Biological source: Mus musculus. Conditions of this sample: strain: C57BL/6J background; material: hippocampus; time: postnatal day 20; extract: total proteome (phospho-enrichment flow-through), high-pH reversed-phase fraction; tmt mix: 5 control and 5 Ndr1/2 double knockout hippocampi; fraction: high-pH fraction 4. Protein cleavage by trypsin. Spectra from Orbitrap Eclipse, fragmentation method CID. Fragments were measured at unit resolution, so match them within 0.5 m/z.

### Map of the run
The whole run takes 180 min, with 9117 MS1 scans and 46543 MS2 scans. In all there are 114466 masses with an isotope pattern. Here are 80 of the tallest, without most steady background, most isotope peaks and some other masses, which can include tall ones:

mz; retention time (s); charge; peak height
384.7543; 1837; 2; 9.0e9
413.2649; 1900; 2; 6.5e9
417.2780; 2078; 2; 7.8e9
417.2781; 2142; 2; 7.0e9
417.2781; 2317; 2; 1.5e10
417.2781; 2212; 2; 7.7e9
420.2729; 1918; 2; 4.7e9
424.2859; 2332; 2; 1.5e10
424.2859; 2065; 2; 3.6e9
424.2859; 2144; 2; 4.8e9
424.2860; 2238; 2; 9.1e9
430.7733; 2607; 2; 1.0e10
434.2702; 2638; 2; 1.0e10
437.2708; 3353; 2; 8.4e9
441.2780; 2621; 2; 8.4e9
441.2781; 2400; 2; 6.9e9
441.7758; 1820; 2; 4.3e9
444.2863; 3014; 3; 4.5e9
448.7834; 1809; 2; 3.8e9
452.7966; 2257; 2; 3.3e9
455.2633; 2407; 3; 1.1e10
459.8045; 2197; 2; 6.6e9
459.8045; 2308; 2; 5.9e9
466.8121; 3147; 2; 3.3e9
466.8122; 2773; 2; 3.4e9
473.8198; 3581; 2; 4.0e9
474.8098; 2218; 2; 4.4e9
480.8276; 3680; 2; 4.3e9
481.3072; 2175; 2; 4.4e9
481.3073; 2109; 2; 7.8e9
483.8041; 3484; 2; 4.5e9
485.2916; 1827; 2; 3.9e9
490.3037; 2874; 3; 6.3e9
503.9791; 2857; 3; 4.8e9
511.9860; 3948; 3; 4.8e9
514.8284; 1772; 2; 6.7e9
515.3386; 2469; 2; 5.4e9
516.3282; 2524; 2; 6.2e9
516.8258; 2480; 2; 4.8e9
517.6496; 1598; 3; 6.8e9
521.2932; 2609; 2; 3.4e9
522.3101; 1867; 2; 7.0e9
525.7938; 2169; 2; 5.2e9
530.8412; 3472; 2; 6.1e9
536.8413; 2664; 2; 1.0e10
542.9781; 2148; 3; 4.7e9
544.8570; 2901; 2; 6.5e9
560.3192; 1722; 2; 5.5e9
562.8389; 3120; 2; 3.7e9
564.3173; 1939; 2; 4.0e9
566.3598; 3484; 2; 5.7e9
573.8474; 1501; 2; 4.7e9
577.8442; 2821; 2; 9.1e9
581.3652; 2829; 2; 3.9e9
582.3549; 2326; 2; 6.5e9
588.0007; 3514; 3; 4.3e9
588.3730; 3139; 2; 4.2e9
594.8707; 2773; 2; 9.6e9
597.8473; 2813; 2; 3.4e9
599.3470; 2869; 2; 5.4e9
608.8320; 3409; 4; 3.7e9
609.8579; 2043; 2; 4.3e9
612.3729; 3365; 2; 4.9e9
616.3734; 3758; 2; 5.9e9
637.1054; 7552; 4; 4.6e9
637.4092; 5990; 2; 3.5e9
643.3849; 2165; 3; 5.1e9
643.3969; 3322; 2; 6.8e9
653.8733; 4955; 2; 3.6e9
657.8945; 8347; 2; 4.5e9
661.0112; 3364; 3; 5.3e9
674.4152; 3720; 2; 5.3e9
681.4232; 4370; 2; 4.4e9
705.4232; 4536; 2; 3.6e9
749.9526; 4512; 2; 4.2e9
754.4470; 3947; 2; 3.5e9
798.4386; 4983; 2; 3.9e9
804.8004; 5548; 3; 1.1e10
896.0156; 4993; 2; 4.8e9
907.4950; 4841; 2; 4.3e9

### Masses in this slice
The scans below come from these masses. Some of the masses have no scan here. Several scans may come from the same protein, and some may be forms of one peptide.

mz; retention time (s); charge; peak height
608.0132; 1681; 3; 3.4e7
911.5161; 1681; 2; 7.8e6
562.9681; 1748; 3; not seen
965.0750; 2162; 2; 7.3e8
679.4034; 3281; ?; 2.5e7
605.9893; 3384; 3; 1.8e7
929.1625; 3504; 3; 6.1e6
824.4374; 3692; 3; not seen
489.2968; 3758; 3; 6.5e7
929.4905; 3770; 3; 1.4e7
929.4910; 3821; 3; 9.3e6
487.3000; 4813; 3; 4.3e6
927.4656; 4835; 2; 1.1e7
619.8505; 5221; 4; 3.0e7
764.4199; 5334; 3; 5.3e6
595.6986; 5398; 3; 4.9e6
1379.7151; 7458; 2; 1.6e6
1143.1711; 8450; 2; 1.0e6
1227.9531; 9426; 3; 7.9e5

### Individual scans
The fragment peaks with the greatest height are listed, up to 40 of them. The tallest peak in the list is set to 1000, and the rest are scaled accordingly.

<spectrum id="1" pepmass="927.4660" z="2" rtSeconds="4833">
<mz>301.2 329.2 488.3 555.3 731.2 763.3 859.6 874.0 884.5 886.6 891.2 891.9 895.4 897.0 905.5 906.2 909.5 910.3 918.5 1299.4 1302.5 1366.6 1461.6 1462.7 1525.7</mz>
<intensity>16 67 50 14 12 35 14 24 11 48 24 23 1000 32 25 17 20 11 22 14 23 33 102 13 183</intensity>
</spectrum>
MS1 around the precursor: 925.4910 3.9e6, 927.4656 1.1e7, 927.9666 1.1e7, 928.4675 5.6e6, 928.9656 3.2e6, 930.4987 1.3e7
Best match: no confident match

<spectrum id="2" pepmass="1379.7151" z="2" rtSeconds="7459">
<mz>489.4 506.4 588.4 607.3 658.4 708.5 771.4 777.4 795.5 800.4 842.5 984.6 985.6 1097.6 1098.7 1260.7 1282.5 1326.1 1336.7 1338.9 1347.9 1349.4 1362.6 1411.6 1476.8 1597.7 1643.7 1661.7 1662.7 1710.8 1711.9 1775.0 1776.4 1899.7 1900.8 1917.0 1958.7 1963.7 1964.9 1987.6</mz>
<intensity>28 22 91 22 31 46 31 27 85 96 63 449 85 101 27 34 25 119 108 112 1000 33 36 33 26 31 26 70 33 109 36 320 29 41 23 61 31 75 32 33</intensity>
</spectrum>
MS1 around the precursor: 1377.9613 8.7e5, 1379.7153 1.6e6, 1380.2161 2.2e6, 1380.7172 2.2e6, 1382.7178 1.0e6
Best match: [TMT6plex]-LYTTSPNM[Oxidation]EESYLPSPDVLK[TMT6plex] (confident, 99%)
From: Inactive phospholipase C-like protein 2 (Plcl2, Q8K394)
Labelled peaks:
| m/z | ion |
|---|---|
| 1347.9 | y10 |
| 984.6 | y7 |
| 1775.0 | b13 |
| 1097.6 | y8 |
| 800.4 | y5 |
| 588.4 | y3 |
| 985.6 | y7 isotope |
| 795.5 | b5 |
| 1661.7 | b12 |
| 708.5 | b4 |
| 1260.7 | y9 |
| 1411.6 | b10 |
| 1662.7 | b12 isotope |
| 1958.7 | b15 |
| 489.4 | y2 |
| 777.4 | b5-H2O |
| 1098.7 | y8 isotope |
| 1643.7 | b12-H2O |
| 1476.8 | y11 |
| 1282.5 | b9 |
| 506.4 | b2 |
| 607.3 | b3 |

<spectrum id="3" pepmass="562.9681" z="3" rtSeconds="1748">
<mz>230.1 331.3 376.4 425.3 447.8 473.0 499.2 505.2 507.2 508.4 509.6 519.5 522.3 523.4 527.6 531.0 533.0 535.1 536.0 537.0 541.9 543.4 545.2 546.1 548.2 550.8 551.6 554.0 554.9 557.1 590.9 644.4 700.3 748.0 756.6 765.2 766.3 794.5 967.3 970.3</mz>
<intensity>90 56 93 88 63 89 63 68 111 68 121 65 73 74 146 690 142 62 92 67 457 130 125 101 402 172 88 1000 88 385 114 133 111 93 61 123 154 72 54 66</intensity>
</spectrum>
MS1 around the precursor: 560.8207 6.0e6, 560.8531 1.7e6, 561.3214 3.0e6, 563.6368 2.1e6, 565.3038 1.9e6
Best match: [TMT6plex]-TRDGLTAVHC[Carbamidomethyl]ATR (confident, 99%)
From: SH3 and multiple ankyrin repeat domains protein 3 (Shank3, Q4ACU6)
Labelled peaks:
| m/z | ion |
|---|---|
| 557.1 | precursor-H2O 3+ |
| 644.4 | y5 |
| 543.4 | y10 2+ |
| 590.9 | b9 2+ |
| 507.2 | y4 |
| 748.0 | b12-H2O 2+ |
| 473.0 | b7 2+ |
| 522.3 | b8 2+ |
| 447.8 | b10 3+ |
| 331.3 | b1 |

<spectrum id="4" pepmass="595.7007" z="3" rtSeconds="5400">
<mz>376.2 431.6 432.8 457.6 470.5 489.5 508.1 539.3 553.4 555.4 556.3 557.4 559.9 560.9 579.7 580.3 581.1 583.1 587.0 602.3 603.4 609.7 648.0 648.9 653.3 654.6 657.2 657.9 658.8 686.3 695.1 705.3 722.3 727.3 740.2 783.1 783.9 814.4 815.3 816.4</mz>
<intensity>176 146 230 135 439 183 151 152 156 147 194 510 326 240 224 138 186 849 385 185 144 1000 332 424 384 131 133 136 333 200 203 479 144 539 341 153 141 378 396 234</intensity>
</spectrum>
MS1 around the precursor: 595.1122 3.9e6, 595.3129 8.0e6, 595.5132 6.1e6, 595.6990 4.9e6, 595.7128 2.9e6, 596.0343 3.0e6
Best match: [TMT6plex]-LETLPREDLIK[TMT6plex] (confident, 99%)
From: GRIP and coiled-coil domain-containing protein 2 (Gcc2, Q8CHG3)
Labelled peaks:
| m/z | ion |
|---|---|
| 705.3 | b10 2+ |
| 470.5 | b6 2+ |
| 648.9 | b9 2+ |
| 686.3 | b4 |
| 602.3 | y3 |
| 489.5 | y2 |
| 376.2 | y1 |
| 722.3 | y10 2+ |
| 657.9 | y9 2+ |

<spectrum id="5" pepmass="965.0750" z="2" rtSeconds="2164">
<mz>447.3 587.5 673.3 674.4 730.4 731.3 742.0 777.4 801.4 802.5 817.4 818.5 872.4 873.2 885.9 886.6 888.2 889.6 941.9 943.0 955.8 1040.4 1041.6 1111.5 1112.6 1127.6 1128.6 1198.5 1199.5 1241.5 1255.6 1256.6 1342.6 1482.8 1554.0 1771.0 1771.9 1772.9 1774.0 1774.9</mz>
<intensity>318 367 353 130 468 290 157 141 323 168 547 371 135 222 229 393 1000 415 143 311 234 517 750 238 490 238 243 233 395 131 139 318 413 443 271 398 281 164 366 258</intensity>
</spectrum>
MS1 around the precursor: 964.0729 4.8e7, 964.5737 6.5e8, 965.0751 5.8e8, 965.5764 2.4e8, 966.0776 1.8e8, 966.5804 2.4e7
Best match: no reliable match

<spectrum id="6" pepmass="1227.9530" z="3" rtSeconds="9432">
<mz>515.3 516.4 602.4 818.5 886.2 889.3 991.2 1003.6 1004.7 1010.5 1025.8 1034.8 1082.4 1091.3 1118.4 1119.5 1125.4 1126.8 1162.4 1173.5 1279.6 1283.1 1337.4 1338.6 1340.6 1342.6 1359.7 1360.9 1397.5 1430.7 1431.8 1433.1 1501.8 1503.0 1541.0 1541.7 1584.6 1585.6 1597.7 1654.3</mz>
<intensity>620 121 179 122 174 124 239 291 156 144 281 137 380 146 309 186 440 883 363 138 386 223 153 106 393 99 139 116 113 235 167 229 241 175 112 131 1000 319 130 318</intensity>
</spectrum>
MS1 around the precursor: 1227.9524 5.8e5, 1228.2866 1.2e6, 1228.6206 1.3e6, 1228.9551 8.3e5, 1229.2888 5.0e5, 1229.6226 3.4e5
Best match: [TMT6plex]-GLDPNFHDPDSGEC[Carbamidomethyl]PLSLAAQLDNATDLLK[TMT6plex] (confident, 99%)
From: SH3 and multiple ankyrin repeat domains protein 3 (Shank3, Q4ACU6)
Labelled peaks:
| m/z | ion |
|---|---|
| 1584.6 | y27 2+ |
| 1126.8 | b19 2+ |
| 515.3 | b3 |
| 1125.4 | b8 |
| 1340.6 | b23 2+ |
| 1279.6 | y22 2+ |
| 1082.4 | b18-H2O 2+ or b18-NH3 2+ |
| 1162.4 | b20 2+ |
| 1118.4 | y8 |
| 1003.6 | y7 |
| 1025.8 | b17-H2O 2+ or b17-NH3 2+ |
| 1501.8 | y12 |
| 991.2 | b16 2+ |
| 1430.7 | y11 |
| 1433.1 | b25 2+ |
| 1283.1 | b22 2+ |
| 1119.5 | y8 isotope |
| 602.4 | y3 |
| 886.2 | b14 2+ |
| 1431.8 | y11 isotope |
| 1004.7 | y7 isotope |
| 1337.4 | b10 |
| 1091.3 | b18 2+ |
| 1010.5 | b7 |
| 1359.7 | y10 |
| 1173.5 | y20 2+ |
| 1034.8 | b17 2+ |
| 1597.7 | b28 2+ or y13-NH3 |
| 889.3 | y6 |
| 818.5 | y5 |
| 516.4 | b3 isotope |
| 1360.9 | y10 isotope |
| 1397.5 | b24 2+ |
| 1541.0 | b27 2+ |
| 1338.6 | b10 isotope |
| 1342.6 | y10-NH3 |

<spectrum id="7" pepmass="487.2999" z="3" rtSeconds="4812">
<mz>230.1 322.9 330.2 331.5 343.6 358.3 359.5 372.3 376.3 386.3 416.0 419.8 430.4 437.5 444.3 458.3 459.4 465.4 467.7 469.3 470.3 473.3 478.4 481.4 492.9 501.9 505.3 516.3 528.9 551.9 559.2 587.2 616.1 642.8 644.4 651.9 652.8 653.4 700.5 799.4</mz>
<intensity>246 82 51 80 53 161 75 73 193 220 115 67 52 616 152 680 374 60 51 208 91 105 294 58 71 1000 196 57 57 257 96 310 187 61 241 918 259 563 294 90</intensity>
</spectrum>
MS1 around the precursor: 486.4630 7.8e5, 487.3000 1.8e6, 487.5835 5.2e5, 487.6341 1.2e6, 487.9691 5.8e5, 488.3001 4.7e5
Best match: [TMT6plex]-LDELVREK[TMT6plex] (confident, 99%)
From: GRIP and coiled-coil domain-containing protein 2 (Gcc2, Q8CHG3)
Labelled peaks:
| m/z | ion |
|---|---|
| 501.9 | y6 2+ |
| 458.3 | b2 |
| 437.5 | y5 2+ |
| 587.2 | b3 |
| 700.5 | b4 |
| 478.4 | b6 2+ |
| 644.4 | y3-NH3 |
| 469.3 | b6-H2O 2+ |
| 505.3 | y2 |
| 376.3 | y1 |
| 358.3 | y1-H2O |
| 559.2 | y7 2+ or a3 |
| 799.4 | b5 |
| 331.5 | y3 2+ |
| 492.9 | y6-H2O 2+ |
| 481.4 | precursor-H2O 3+ |
| 430.4 | a2 |

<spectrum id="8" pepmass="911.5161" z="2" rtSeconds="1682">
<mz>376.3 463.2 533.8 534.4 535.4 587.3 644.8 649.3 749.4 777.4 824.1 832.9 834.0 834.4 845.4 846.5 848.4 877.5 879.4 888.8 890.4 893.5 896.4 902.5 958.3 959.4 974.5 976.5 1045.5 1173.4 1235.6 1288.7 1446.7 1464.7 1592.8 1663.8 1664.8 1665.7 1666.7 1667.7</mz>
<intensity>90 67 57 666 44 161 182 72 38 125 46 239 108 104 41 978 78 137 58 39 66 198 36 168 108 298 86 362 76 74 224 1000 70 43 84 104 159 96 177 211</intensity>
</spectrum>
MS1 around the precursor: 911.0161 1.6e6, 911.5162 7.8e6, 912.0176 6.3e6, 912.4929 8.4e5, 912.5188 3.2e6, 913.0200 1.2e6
Best match: [TMT6plex]-K[TMT6plex]GSDQAGADASK[TMT6plex] (confident, 99%)
From: Band 4.1-like protein 2 (Epb41l2, O70318)
Labelled peaks:
| m/z | ion |
|---|---|
| 1288.7 | b9 |
| 846.5 | b4 |
| 534.4 | y3 |
| 976.5 | y8 |
| 1235.6 | y11 |
| 644.8 | b9 2+ |
| 902.5 | precursor-H2O 2+ |
| 587.3 | b1 or b8 2+ |
| 777.4 | y6 |
| 376.3 | y1 |
| 974.5 | b5 |
| 848.4 | y7 |
| 1045.5 | b6 |
| 649.3 | y4 |
| 1446.7 | b11 |
| 463.2 | y2 |
| 535.4 | y3 isotope |

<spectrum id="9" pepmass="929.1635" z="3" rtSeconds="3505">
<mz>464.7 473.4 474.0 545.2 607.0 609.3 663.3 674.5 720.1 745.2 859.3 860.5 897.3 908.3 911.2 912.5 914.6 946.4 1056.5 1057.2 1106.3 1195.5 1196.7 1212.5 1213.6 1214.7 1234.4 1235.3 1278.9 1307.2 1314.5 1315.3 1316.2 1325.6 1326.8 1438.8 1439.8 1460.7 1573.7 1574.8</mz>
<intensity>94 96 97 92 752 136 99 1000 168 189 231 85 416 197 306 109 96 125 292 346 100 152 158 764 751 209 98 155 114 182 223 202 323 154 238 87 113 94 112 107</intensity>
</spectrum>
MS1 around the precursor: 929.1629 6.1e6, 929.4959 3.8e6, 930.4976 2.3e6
Best match: [TMT6plex]-NTNDANSC[Carbamidomethyl]QIIIPQNQVNRK[TMT6plex] (fairly confident, 90%)
From: Rab GDP dissociation inhibitor alpha (Gdi1, P50396) (or a close relative)
Labelled peaks:
| m/z | ion |
|---|---|
| 674.5 | b10 2+ |
| 1212.5 | y8 |
| 607.0 | y8 2+ |
| 1056.5 | y16 2+ |
| 859.3 | b6 |
| 745.2 | b5 or y4 |
| 720.1 | y10 2+ |
| 1196.7 | b19-H2O 2+ |
| 1325.6 | y9 |
| 1195.5 | y8-NH3 |
| 946.4 | b7 |
| 1573.7 | b12 |
| 1574.8 | b12 isotope |
| 1106.3 | b8 |
| 663.3 | y9 2+ |
| 1234.4 | b9 |
| 1460.7 | b11 |
| 1438.8 | y10 |

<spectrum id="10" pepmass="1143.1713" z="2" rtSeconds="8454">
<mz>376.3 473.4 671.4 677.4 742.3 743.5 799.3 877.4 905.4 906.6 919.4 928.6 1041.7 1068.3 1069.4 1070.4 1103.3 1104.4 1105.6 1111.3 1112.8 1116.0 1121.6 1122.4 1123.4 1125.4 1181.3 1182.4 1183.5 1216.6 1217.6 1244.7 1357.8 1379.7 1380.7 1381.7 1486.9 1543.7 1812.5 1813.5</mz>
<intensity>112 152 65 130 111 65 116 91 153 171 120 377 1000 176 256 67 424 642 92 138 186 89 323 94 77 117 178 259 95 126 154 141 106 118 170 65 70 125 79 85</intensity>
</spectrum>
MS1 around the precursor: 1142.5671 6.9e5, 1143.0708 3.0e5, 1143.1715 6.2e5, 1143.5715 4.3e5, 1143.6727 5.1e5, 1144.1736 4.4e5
Best match: [TMT6plex]-LLSQQELVPELESTIK[TMT6plex] (fairly confident, 90%)
From: GRIP and coiled-coil domain-containing protein 2 (Gcc2, Q8CHG3)
Labelled peaks:
| m/z | ion |
|---|---|
| 1041.7 | b7 |
| 928.6 | b6 |
| 906.6 | y14-H2O 2+ |
| 1244.7 | y9 |
| 677.4 | y4 |
| 919.4 | y6 |
| 799.3 | b5 |
| 376.3 | y1 |
| 1357.8 | y10 |
| 1486.9 | y11 |
| 671.4 | b4 |

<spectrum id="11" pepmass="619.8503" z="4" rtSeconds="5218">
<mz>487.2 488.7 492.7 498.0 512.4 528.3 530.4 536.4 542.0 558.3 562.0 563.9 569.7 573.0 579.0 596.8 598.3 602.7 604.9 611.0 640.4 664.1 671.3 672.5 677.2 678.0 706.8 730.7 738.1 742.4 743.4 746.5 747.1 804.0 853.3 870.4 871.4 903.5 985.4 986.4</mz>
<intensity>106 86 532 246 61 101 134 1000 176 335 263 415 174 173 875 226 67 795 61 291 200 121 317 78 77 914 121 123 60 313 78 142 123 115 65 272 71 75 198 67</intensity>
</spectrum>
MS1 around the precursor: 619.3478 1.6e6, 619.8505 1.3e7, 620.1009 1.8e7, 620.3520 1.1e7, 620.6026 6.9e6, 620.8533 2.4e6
Best match: [TMT6plex]-RIVITGDAALDHDQALAQAIR (confident, 99%)
From: Band 4.1-like protein 2 (Epb41l2, O70318)
Labelled peaks:
| m/z | ion |
|---|---|
| 536.4 | b13 3+ |
| 678.0 | b11 2+ |
| 579.0 | b14 3+ |
| 602.7 | b15 3+ |
| 492.7 | b7 2+ |
| 563.9 | b9 2+ |
| 558.3 | y5 |
| 671.3 | y6 |
| 742.4 | y7 |
| 870.4 | y8 |
| 562.0 | y10 2+ |
| 640.4 | b16 3+ |
| 985.4 | y9 |
| 746.5 | b12 2+ |
| 730.7 | b19 3+ |
| 747.1 | y14 2+ |
| 706.8 | b18 3+ |
| 664.1 | b17 3+ |
| 804.0 | b13 2+ |
| 487.2 | y4 |
| 528.3 | b8 2+ |
| 672.5 | y6 isotope |
| 743.4 | y7 isotope |
| 903.5 | b15 2+ |
| 871.4 | y8 isotope |
| 986.4 | y9 isotope |
| 598.3 | b3 |
| 853.3 | y8-NH3 |

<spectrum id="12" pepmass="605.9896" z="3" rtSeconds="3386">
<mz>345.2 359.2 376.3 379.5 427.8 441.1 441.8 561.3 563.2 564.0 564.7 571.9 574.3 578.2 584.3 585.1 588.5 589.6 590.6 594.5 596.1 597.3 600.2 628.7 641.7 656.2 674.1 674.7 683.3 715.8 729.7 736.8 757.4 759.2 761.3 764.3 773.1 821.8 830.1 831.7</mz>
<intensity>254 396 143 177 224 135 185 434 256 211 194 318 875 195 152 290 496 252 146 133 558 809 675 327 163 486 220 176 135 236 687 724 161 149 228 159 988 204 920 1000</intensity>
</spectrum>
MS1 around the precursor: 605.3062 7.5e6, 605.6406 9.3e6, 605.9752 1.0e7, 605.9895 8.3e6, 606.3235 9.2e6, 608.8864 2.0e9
Best match: [TMT6plex]-DSERGPLASPAFSPR (fairly confident, 95%)
From: SH3 and multiple ankyrin repeat domains protein 3 (Shank3, Q4ACU6)
Labelled peaks:
| m/z | ion |
|---|---|
| 773.1 | b13 2+ |
| 736.8 | y14 2+ |
| 729.7 | b12 2+ |
| 600.2 | precursor-H2O 3+ |
| 656.2 | b11 2+ |
| 561.3 | b3 |
| 359.2 | y3 |
| 628.7 | y12 2+ |
| 571.9 | b9 2+ |
| 345.2 | b1 |
| 761.3 | y7 |
| 821.8 | b14 2+ |
| 757.4 | b5-NH3 |

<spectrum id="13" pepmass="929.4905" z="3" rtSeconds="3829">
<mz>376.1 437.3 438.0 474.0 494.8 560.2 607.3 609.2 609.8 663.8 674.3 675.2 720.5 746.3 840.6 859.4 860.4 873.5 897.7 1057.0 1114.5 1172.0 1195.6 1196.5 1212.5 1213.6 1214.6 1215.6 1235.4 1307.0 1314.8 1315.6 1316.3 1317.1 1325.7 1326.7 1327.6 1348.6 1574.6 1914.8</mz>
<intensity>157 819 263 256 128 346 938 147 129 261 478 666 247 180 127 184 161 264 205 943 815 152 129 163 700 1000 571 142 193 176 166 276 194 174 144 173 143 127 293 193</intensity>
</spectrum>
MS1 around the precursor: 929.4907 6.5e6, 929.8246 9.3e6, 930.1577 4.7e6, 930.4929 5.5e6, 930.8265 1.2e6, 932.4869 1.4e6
Best match: [TMT6plex]-NTN[Deamidated]DANSC[Carbamidomethyl]QIIIPQNQVNRK[TMT6plex] (doubtful, 35%); [TMT6plex]-NTNDANSC[Carbamidomethyl]QIIIPQN[Deamidated]QVNRK[TMT6plex] (doubtful, 25%); [TMT6plex]-N[Deamidated]TNDANSC[Carbamidomethyl]QIIIPQNQVNRK[TMT6plex] (doubtful, 20%); [TMT6plex]-NTNDAN[Deamidated]SC[Carbamidomethyl]QIIIPQNQVNRK[TMT6plex] (doubtful, 10%)
These differ only in where the modification sits.
From: Rab GDP dissociation inhibitor alpha (Gdi1, P50396) (or a close relative)
Labelled peaks under the best match:
| m/z | ion |
|---|---|
| 1057.0 | y16 2+ |
| 607.3 | y8 2+ |
| 437.3 | y5 2+ |
| 1114.5 | y17 2+ |
| 1212.5 | y8 |
| 675.2 | b4 or b10 2+ |
| 560.2 | b3 |
| 1574.6 | b12 |
| 873.5 | y5 |
| 663.8 | y9 2+ |
| 1235.4 | b9 |
| 746.3 | b5 |
| 376.1 | y1 |
| 1172.0 | y18 2+ |
| 1325.7 | y9 |
| 1195.6 | y8-NH3 |
| 494.8 | y6 2+ |
| 840.6 | y12 2+ |
| 1348.6 | b10 |

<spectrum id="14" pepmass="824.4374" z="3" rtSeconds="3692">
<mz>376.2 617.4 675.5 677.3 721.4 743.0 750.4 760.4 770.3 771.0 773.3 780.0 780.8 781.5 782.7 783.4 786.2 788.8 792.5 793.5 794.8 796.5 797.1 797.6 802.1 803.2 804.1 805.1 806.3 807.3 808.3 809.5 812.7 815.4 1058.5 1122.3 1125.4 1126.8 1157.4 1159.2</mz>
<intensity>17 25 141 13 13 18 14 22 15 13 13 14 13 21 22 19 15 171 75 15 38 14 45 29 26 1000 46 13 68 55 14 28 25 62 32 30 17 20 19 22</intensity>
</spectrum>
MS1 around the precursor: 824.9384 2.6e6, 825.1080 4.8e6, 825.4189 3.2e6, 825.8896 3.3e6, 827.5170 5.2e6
Best match: [TMT6plex]-TEM[Oxidation]VTISDASQRTEISTK[TMT6plex] (fairly confident, 90%)
From: Band 4.1-like protein 2 (Epb41l2, O70318)
Labelled peaks:
| m/z | ion |
|---|---|
| 675.5 | y10 2+ |
| 806.3 | y5 |
| 1122.3 | b8 |
| 782.7 | b12 2+ |

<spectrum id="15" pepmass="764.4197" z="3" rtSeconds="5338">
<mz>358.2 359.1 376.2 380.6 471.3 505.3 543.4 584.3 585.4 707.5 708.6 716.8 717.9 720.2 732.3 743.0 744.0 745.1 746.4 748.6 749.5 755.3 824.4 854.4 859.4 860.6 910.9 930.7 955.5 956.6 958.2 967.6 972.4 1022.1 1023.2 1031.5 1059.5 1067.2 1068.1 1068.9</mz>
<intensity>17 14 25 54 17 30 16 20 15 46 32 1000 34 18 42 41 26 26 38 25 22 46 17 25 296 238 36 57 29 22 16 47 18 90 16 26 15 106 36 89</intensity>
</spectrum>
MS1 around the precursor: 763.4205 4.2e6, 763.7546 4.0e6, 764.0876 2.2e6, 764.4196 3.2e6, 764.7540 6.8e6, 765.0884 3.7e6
Best match: [TMT6plex]-QLIC[Carbamidomethyl]DPSYIPDRVQ[Deamidated]K[TMT6plex] (confident, 98%)
From: Rab GDP dissociation inhibitor alpha (Gdi1, P50396)
Labelled peaks:
| m/z | ion |
|---|---|
| 716.8 | y10 2+ |
| 859.4 | b5 |
| 967.6 | y14 2+ |
| 910.9 | y13 2+ |
| 505.3 | y2 |
| 955.5 | y6-NH3 |
| 376.2 | y1 |
| 854.4 | y12 2+ |

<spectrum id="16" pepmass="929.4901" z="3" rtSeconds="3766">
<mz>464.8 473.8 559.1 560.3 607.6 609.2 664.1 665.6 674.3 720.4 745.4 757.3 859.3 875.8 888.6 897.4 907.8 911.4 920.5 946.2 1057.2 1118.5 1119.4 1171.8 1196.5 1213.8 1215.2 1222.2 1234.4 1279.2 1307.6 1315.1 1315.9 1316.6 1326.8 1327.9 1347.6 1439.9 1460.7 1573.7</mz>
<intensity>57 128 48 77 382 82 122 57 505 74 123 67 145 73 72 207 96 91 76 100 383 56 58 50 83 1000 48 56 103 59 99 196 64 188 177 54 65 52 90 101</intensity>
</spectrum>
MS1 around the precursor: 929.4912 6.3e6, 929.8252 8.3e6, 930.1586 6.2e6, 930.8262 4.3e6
Against scan 9, this peptide measures about 0.98 Da heavier. Recurring here: scan 9's b6, b7, b9, b11, b12 and y10 2+.
Best match: [TMT6plex]-NTNDANSC[Carbamidomethyl]QIIIPQNQVN[Deamidated]RK[TMT6plex] (tentative, 50%); [TMT6plex]-NTNDANSC[Carbamidomethyl]QIIIPQNQ[Deamidated]VNRK[TMT6plex] (doubtful, 20%); [TMT6plex]-NTNDANSC[Carbamidomethyl]QIIIPQN[Deamidated]QVNRK[TMT6plex] (doubtful, 10%); [TMT6plex]-NTNDANSC[Carbamidomethyl]QIIIPQ[Deamidated]NQVNRK[TMT6plex] (doubtful, 10%)
These differ only in where the modification sits.
From: Rab GDP dissociation inhibitor alpha (Gdi1, P50396) (or a close relative)
Labelled peaks under the best match:
| m/z | ion |
|---|---|
| 1213.8 | y8 |
| 674.3 | b4 or b10 2+ |
| 1057.2 | y16 2+ |
| 607.6 | y8 2+ |
| 1326.8 | y9 |
| 859.3 | b6 |
| 473.8 | b7 2+ |
| 745.4 | b5 |
| 664.1 | y9 2+ |
| 1234.4 | b9 |
| 1573.7 | b12 |
| 946.2 | b7 |
| 1460.7 | b11 |
| 1196.5 | y8-NH3 |
| 720.4 | y10 2+ |
| 1347.6 | b10 |
| 665.6 | b10-H2O 2+ |
| 1222.2 | y19 2+ |
| 1327.9 | y9 isotope |
| 1439.9 | y10 |
| 1171.8 | y18 2+ |

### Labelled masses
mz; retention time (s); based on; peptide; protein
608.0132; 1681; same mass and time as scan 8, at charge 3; [TMT6plex]-K[TMT6plex]GSDQAGADASK[TMT6plex]; Epb41l2
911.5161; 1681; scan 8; [TMT6plex]-K[TMT6plex]GSDQAGADASK[TMT6plex]; Epb41l2
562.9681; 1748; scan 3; [TMT6plex]-TRDGLTAVHC[Carbamidomethyl]ATR; Shank3
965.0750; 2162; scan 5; unlabelled; -
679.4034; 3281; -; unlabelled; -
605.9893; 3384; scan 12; [TMT6plex]-DSERGPLASPAFSPR; Shank3
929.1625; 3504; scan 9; [TMT6plex]-NTNDANSC[Carbamidomethyl]QIIIPQNQVNRK[TMT6plex]; Gdi1 (or a close relative)
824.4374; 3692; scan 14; [TMT6plex]-TEM[Oxidation]VTISDASQRTEISTK[TMT6plex]; Epb41l2
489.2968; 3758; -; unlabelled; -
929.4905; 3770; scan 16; [TMT6plex]-NTNDANSC[Carbamidomethyl]QIIIPQNQVN[Deamidated]RK[TMT6plex] (site uncertain); Gdi1 (or a close relative)
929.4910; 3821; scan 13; [TMT6plex]-NTN[Deamidated]DANSC[Carbamidomethyl]QIIIPQNQVNRK[TMT6plex] (site uncertain); Gdi1 (or a close relative)
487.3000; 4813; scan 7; [TMT6plex]-LDELVREK[TMT6plex]; Gcc2
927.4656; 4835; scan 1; unlabelled; -
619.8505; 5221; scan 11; [TMT6plex]-RIVITGDAALDHDQALAQAIR; Epb41l2
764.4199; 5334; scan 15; [TMT6plex]-QLIC[Carbamidomethyl]DPSYIPDRVQ[Deamidated]K[TMT6plex]; Gdi1
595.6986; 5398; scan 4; [TMT6plex]-LETLPREDLIK[TMT6plex]; Gcc2
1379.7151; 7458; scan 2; [TMT6plex]-LYTTSPNM[Oxidation]EESYLPSPDVLK[TMT6plex]; Plcl2
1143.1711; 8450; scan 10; [TMT6plex]-LLSQQELVPELESTIK[TMT6plex]; Gcc2
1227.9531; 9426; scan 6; [TMT6plex]-GLDPNFHDPDSGEC[Carbamidomethyl]PLSLAAQLDNATDLLK[TMT6plex]; Shank3

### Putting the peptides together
- Scans 3, 6 and 12: 3 peptides of SH3 and multiple ankyrin repeat domains protein 3 (Shank3, Q4ACU6). These scans cover residues 138-167, 180-192 and 1151-1165 of its 1730 residues.
- Scans 4, 7 and 10: 3 peptides of GRIP and coiled-coil domain-containing protein 2 (Gcc2, Q8CHG3). These scans cover residues 21-31, 542-557 and 647-654 of its 1680 residues.
- Scans 8, 11 and 14: 3 peptides of Band 4.1-like protein 2 (Epb41l2, O70318). These scans cover residues 13-24, 858-875 and 940-960 of its 988 residues.
- Scans 9, 13, 15 and 16: 2 peptides of Rab GDP dissociation inhibitor alpha (Gdi1, P50396). These scans cover residues 279-293 and 310-329 of its 447 residues. 1 of the peptides could also come from a close relative.